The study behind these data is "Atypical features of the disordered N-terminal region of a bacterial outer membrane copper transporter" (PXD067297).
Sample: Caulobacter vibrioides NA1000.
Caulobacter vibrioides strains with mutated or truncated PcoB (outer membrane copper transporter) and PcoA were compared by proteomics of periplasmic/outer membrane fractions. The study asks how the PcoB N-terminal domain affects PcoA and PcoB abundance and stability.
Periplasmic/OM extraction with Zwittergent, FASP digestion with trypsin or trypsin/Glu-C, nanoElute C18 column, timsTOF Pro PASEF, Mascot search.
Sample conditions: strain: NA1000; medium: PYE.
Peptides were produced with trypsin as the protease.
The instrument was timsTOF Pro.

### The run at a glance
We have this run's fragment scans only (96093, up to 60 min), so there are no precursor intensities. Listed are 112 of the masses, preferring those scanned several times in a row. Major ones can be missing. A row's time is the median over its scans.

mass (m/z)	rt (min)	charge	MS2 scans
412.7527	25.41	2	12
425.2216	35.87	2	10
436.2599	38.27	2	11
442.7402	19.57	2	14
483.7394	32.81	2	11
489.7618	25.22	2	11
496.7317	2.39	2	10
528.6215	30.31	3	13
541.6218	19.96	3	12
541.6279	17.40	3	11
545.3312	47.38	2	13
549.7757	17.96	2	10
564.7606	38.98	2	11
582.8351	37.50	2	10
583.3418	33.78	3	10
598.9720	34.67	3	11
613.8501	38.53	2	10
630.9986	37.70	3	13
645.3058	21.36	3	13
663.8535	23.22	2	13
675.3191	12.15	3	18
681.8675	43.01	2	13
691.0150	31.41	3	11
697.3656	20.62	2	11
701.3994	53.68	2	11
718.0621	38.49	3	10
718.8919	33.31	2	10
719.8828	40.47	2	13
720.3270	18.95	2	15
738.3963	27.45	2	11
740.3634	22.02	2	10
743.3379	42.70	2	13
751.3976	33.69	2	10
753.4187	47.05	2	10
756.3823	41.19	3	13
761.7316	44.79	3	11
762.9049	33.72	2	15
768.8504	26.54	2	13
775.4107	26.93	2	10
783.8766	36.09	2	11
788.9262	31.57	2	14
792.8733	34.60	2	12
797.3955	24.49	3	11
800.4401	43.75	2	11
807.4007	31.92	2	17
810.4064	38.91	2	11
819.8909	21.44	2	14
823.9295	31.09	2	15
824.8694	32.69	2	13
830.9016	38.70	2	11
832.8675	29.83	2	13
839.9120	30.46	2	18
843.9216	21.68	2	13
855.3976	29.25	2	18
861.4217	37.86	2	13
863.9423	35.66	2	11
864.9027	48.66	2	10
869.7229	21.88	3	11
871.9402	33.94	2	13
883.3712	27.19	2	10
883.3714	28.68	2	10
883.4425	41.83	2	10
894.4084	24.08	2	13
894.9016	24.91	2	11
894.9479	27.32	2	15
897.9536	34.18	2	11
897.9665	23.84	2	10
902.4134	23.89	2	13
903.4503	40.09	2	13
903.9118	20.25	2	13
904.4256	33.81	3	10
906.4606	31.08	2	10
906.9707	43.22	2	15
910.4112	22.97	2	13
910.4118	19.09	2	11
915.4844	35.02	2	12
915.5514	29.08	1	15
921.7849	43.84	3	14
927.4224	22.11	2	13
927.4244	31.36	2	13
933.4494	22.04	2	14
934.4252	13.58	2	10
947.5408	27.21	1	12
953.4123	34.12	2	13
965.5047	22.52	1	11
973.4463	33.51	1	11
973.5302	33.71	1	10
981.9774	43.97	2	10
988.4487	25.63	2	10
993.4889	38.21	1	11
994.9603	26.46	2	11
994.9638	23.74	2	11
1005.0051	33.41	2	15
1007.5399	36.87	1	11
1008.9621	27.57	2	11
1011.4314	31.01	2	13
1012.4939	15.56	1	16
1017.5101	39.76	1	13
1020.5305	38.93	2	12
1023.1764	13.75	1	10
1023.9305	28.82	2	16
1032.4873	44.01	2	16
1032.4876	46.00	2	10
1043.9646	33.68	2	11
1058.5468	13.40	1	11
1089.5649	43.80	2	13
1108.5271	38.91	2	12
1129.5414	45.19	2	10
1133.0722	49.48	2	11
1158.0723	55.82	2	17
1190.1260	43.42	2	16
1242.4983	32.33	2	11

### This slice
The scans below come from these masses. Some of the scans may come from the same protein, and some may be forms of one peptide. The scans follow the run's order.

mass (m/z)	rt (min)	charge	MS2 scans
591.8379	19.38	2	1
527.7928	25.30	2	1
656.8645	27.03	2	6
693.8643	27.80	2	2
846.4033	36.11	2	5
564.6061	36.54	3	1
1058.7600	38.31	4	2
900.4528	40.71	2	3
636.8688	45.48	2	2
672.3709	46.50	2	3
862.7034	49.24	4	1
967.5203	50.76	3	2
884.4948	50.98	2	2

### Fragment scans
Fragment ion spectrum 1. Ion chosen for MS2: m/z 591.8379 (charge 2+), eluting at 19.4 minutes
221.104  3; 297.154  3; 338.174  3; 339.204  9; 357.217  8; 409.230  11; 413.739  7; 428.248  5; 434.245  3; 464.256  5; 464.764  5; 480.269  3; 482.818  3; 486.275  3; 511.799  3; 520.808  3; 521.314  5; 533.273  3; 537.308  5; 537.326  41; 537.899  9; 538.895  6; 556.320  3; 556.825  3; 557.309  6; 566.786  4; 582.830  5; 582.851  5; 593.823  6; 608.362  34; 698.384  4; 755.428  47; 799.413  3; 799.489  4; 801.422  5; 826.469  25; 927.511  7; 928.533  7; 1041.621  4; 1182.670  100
Peak assignments: 537.326 is y(4) | 608.362 is y(5) +A | 755.428 is y(6) +F | 826.469 is y(7) +A | 413.739 is y(7)++ | 927.511 is y(8) +T | 464.256 is y(8)++ | 520.808 is y(9)++ +L | 556.320 is y(10)++ +A | 357.217 is b(4) | 428.248 is b(5) +A | 511.799 is y(9)-H2O++ | 339.204 is b(4)-H2O | 557.309 is b(6)-H2O | 582.830 is precursor-H2O++ | 1182.670 is precursor | 556.825 is y(10)++ iso1
Peptide candidates: {"AALTAFAPHRK": "99%"}

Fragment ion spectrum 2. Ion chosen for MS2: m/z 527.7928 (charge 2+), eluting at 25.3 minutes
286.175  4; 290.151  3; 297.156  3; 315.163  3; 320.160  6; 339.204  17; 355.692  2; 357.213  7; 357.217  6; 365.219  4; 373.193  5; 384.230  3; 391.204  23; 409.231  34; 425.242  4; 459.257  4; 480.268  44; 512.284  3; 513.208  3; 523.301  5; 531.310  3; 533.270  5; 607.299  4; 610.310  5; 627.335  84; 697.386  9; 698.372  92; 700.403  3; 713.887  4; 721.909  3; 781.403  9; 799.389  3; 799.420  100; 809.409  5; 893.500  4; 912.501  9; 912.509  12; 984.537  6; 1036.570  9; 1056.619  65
Relative to scan 1, the neutral mass is about 128.09 Da lighter. Recurring here: that scan's b(4). Shifted by that mass: scan 1's y(4) to 409.231 (y(3) here), y(5) to 480.268 (y(4) here), y(6) to 627.335 (y(5) here), y(7) to 698.372 (y(6) here), y(8) to 799.420 (y(7) here).
Peak assignments: 409.231 is y(3) +PHR | 480.268 is y(4) +A | 627.335 is y(5) +F | 698.372 is y(6) +A | 799.420 is y(7) +T | 912.509 is y(8) +L | 357.213 is b(4) | 610.310 is y(5)-NH3 | 781.403 is y(7)-H2O | 391.204 is y(7)-H2O++ | 339.204 is b(4)-H2O | 286.175 is int. ALT | 290.151 is int. AFA | 320.160 is int. TAF
Peptide candidates: {"AALTAFAPHR": "99%"}

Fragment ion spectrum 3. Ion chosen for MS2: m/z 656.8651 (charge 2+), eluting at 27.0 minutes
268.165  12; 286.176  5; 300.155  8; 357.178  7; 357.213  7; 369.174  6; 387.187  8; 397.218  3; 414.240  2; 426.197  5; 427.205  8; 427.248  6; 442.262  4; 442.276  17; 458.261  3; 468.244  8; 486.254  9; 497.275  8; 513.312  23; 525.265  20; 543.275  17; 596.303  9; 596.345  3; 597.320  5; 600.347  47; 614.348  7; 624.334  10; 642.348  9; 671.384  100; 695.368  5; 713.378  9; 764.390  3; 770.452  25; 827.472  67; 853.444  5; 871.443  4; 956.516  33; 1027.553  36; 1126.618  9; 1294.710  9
Peak assignments: 442.276 is y(4) | 513.312 is y(5) +A | 600.347 is y(6) +S | 671.384 is y(7) +A | 770.452 is y(8) +V | 827.472 is y(9) +G | 414.240 is y(9)++ | 956.516 is y(10) +E | 1027.553 is y(11) +A | 1126.618 is y(12) +V | 286.176 is b(3) +VSV | 357.213 is b(4) +A | 486.254 is b(5) +E | 543.275 is b(6) +G | 642.348 is b(7) +V | 713.378 is b(8) +A | 871.443 is b(10) +SA | 268.165 is b(3)-H2O | 468.244 is b(5)-H2O | 525.265 is b(6)-H2O | 624.334 is b(7)-H2O | 695.368 is b(8)-H2O | 853.444 is b(10)-H2O | 458.261 is a(5) | 614.348 is a(7) | 300.155 is int. VAE | 357.178 is int. VAEG | 387.187 is int. SVAE
Peptide candidates: {"VSVAEGVASAPAVR": "99%"}

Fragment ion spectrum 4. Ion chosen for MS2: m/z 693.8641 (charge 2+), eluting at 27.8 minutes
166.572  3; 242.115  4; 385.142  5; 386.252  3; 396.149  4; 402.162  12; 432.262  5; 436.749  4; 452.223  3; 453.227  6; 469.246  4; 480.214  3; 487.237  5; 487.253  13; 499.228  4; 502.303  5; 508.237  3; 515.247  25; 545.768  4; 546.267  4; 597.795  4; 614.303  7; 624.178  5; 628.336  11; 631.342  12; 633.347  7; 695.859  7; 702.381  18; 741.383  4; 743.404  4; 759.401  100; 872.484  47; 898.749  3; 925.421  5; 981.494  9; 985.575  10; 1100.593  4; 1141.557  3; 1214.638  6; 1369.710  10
Peak assignments: 502.303 is y(6) | 631.342 is y(7) +E | 702.381 is y(8) +A | 759.401 is y(9) +G | 872.484 is y(10) +I | 436.749 is y(10)++ | 985.575 is y(11) +L | 1100.593 is y(12) +D | 1214.638 is y(13) +N | 402.162 is b(4) | 515.247 is b(5) +L | 628.336 is b(6) +I | 1141.557 is b(13) | 741.383 is y(9)-H2O | 385.142 is b(4)-NH3 | 487.253 is a(5)
Peptide candidates: {"TANDLIGAEAGGAVK": "99%"}

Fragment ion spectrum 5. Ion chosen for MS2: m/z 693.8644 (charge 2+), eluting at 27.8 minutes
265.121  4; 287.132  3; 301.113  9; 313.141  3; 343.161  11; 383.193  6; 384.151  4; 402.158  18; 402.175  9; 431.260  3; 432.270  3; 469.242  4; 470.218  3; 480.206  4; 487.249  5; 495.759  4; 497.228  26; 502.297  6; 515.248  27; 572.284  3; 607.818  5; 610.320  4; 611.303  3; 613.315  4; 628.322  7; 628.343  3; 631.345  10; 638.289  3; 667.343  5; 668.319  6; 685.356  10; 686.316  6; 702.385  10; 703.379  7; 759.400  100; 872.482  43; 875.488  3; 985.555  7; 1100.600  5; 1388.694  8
Same precursor as scan 4 and at about the same time. Shared peaks include scan 4's b(6), y(6), y(7), y(8), y(9), y(10), y(11) and y(12).
Peak assignments: 431.260 is y(5) | 502.297 is y(6) +A | 631.345 is y(7) +E | 702.385 is y(8) +A | 759.400 is y(9) +G | 872.482 is y(10) +I | 985.555 is y(11) +L | 1100.600 is y(12) +D | 607.818 is y(13)++ +N | 287.132 is b(3) +TAN | 402.158 is b(4) +D | 515.248 is b(5) +L | 628.322 is b(6) +I | 685.356 is b(7) +G | 384.151 is b(4)-H2O | 497.228 is b(5)-H2O | 610.320 is b(6)-H2O | 611.303 is b(6)-NH3 | 667.343 is b(7)-H2O | 668.319 is b(7)-NH3 | 487.249 is a(5) | 301.113 is int. AND | 343.161 is int. NDL
Peptide candidates: {"TANDLIGAEAGGAVK": "99%"}

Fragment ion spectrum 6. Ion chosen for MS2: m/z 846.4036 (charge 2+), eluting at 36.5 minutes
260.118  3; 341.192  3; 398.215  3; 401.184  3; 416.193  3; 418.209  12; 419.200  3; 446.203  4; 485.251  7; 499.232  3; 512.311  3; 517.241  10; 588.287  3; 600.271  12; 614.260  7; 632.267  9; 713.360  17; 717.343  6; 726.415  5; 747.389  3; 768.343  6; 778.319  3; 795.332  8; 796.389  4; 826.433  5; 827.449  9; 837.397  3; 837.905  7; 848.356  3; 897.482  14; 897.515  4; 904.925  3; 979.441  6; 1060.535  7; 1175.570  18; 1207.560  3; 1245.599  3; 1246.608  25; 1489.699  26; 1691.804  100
Peak assignments: 341.192 is y(3) +HGK | 398.215 is y(4) +G | 485.251 is y(5) +S | 600.271 is y(6) +D | 713.360 is y(7) +L | 826.433 is y(8) +L | 897.482 is y(9) +A | 1060.535 is y(10) +Y | 1175.570 is y(11) +D | 588.287 is y(11)++ | 1246.608 is y(12) +A | 1489.699 is y(14) +GW | 446.203 is b(4) | 517.241 is b(5) +A | 632.267 is b(6) +D | 795.332 is b(7) +Y | 979.441 is b(9) +AL | 1207.560 is b(11) +LD | 499.232 is b(5)-H2O | 614.260 is b(6)-H2O | 848.356 is b(8)-H2O | 418.209 is a(4) | 837.397 is precursor-H2O++ | 837.905 is precursor-NH3++ | 1691.804 is precursor | 416.193 is int. TGWA
Peptide candidates: {"TTGWADYALLDSGHGK": "99%"}

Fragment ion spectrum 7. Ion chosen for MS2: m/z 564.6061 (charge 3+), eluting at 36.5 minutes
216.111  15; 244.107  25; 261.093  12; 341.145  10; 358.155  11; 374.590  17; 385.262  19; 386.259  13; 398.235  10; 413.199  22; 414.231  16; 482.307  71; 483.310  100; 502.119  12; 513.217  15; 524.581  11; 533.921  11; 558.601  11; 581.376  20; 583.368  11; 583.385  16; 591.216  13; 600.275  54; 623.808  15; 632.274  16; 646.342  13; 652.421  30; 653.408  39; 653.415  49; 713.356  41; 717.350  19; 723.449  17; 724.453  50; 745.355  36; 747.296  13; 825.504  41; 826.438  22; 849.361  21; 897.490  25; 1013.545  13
The same neutral mass as scan 6, in a different charge state and at about the same time. The peaks in common include scan 6's b(6), y(6), y(7), y(8) and y(9).
Peak assignments: 600.275 is y(6) | 713.356 is y(7) +L | 826.438 is y(8) +L | 897.490 is y(9) +A | 623.808 is y(12)++ +ADY | 745.355 is y(14)++ +GW | 632.274 is b(6) | 558.601 is precursor-H2O+++
Peptide candidates: {"TTGWADYALLDSGHGK": "90%"}

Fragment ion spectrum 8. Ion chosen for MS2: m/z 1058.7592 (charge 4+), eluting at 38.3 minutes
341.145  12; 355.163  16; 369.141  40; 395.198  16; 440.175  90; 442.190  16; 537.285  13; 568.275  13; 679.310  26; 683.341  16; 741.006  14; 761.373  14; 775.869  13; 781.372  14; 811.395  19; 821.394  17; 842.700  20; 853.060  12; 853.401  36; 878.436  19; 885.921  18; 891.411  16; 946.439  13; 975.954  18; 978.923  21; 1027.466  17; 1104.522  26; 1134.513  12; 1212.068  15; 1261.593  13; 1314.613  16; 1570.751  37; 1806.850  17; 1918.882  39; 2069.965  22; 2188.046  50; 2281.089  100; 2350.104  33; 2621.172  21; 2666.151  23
Peak assignments: none
Peptide candidates: unknown

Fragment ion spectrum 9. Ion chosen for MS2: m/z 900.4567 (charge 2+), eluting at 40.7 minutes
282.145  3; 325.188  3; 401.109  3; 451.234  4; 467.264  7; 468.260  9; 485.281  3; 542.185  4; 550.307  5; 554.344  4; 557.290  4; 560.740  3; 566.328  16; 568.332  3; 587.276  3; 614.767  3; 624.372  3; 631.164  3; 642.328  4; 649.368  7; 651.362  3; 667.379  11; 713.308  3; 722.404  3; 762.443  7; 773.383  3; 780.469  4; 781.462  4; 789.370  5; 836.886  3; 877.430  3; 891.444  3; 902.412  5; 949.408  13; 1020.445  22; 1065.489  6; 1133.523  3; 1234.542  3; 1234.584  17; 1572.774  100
Peak assignments: 789.370 is y(7) | 949.408 is y(8) +C[+57.0215] | 1020.445 is y(9) +A | 1133.523 is y(10) +L | 1234.584 is y(11) +T | 1572.774 is y(15) | 325.188 is b(3) +NLP | 467.264 is b(5) +AA | 566.328 is b(6) +V | 667.379 is b(7) +T | 780.469 is b(8) +L | 642.328 is y(6)-H2O | 649.368 is b(7)-H2O | 762.443 is b(8)-H2O | 891.444 is precursor-H2O++
Peptide candidates: {"NLPAAVTLAC[+57.0215]EDEALGR": "99%"}

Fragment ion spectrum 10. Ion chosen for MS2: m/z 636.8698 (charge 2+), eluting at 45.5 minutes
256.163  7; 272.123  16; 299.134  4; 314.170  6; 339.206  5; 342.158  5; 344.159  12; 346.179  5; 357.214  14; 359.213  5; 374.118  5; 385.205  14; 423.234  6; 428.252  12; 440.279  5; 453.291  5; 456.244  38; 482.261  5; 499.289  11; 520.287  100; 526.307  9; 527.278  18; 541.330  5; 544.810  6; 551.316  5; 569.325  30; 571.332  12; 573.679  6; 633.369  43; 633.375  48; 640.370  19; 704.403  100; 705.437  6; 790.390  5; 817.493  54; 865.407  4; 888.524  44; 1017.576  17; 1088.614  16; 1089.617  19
Peak assignments: 423.234 is y(3) +TFR | 520.287 is y(4) +P | 633.369 is y(5) +I | 704.403 is y(6) +A | 817.493 is y(7) +I | 888.524 is y(8) +A | 1017.576 is y(9) +E | 1088.614 is y(10) +A | 544.810 is y(10)++ | 256.163 is b(3) +AIA | 385.205 is b(4) +E | 456.244 is b(5) +A | 569.325 is b(6) +I | 640.370 is b(7) +A | 551.316 is b(6)-H2O | 357.214 is a(4) | 428.252 is a(5) | 541.330 is a(6) | 272.123 is int. AEA | 314.170 is int. IAE | 1089.617 is y(10) iso1
Peptide candidates: {"AIAEAIAIPTFR": "99%"}

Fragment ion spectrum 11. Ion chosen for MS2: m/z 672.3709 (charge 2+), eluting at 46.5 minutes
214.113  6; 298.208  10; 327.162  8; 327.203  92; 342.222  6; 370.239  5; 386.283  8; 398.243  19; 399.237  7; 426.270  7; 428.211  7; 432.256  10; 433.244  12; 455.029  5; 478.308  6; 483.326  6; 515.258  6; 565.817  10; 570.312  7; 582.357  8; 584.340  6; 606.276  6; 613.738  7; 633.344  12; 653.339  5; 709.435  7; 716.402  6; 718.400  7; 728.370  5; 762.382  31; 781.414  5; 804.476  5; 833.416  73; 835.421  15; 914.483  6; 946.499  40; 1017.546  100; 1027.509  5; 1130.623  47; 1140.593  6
Peak assignments: 762.382 is y(7) | 833.416 is y(8) +A | 946.499 is y(9) +I | 1017.546 is y(10) +A | 1130.623 is y(11) +L | 565.817 is y(11)++ | 327.203 is b(3) +NVL | 398.243 is b(4) +A | 582.357 is b(6) +IA | 1140.593 is b(11) | 584.340 is y(6)-H2O | 781.414 is b(8)-H2O
Peptide candidates: {"NVLAIAC[+57.0215]GIVEGK": "99%"}

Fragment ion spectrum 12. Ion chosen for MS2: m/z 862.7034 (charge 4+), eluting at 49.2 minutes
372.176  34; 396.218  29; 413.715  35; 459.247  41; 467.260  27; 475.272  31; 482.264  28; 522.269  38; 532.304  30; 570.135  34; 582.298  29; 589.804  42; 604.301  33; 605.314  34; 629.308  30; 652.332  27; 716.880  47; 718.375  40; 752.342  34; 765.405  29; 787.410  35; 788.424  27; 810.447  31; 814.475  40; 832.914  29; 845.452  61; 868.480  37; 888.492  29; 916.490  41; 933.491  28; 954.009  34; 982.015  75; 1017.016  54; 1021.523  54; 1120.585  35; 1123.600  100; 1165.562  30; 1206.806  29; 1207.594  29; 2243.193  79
Peak assignments: none
Peptide candidates: no confident match

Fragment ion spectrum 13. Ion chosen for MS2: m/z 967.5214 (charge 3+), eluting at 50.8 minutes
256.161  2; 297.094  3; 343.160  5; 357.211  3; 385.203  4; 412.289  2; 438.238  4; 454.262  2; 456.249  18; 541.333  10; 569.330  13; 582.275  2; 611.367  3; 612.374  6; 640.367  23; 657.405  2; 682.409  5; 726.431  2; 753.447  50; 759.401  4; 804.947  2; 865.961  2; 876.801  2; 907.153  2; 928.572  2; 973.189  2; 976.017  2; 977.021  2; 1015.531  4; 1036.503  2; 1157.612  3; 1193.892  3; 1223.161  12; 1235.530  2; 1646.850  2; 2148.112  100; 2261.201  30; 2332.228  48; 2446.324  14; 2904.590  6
Relative to scan 10, the neutral mass is about 1627.82 Da heavier. Recurring here: that scan's b(3), b(4), b(5), b(6) and b(7). Shifted by that mass: scan 10's y(4) to 2148.112 (y(21) here), y(5) to 2261.201 (y(22) here), y(6) to 2332.228 (y(23) here).
Peak assignments: 759.401 is y(9) | 1646.850 is y(17) | 2148.112 is y(21) | 2261.201 is y(22) +I | 2332.228 is y(23) +A | 1223.161 is y(24)++ +I | 256.161 is b(3) +AIA | 385.203 is b(4) +E | 456.249 is b(5) +A | 569.330 is b(6) +I | 640.367 is b(7) +A | 753.447 is b(8) +I | 357.211 is y(4)-NH3 | 1157.612 is y(23)-H2O++ | 438.238 is b(5)-H2O | 541.333 is a(6) | 612.374 is a(7) | 343.160 is int. NDL
Peptide candidates: {"AIAEAIAIPTFRPYTANDLIGAEAGGAVK": "90%"}

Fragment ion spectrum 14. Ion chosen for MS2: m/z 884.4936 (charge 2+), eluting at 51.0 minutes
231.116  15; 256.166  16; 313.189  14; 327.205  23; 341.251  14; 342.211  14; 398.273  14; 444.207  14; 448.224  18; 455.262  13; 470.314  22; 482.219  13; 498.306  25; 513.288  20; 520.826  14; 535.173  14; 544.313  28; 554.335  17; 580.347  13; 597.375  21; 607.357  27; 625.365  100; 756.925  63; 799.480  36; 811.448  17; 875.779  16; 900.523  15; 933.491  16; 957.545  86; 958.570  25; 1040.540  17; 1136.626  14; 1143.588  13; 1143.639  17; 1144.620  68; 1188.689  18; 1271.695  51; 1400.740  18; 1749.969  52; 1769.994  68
Peak assignments: 544.313 is y(5) | 799.480 is y(8) +ALA | 900.523 is y(9) +T | 957.545 is y(10) +G | 1143.639 is y(11) +W | 1271.695 is y(13) +GA | 756.925 is y(16)++ +IGA | 256.166 is b(3) +VGV | 554.335 is b(7) | 625.365 is b(8) +A | 811.448 is b(9) +W | 1040.540 is b(12) +GTA | 607.357 is b(8)-H2O | 597.375 is a(8) | 313.189 is int. LAQ | 327.205 is int. GVIG
Peptide candidates: {"VGVIGAGAWGTALAQVAAR": "99%"}

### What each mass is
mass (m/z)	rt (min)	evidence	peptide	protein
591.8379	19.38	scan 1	AALTAFAPHRK	gpsA
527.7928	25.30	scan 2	AALTAFAPHR	gpsA
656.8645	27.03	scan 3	VSVAEGVASAPAVR	gpsA
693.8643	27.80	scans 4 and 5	TANDLIGAEAGGAVK	gpsA
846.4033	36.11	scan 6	TTGWADYALLDSGHGK	Methyltransferase (A0A0H3C7H4)
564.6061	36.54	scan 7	TTGWADYALLDSGHGK	Methyltransferase (A0A0H3C7H4)
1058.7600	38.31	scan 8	no label	-
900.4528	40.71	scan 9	NLPAAVTLAC[+57.0215]EDEALGR	gpsA
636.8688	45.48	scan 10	AIAEAIAIPTFR	gpsA
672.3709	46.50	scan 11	NVLAIAC[+57.0215]GIVEGK	gpsA
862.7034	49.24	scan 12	no label	-
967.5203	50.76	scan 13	AIAEAIAIPTFRPYTANDLIGAEAGGAVK	gpsA
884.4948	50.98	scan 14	VGVIGAGAWGTALAQVAAR	gpsA

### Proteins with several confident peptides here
- Scans 1, 2, 3, 4, 5, 9, 10, 11, 13 and 14: 9 peptides of Glycerol-3-phosphate dehydrogenase [NAD(P)+] (gpsA, P58141). These scans cover residues 6-24, 87-97, 145-203 and 276-289 of its 331 residues.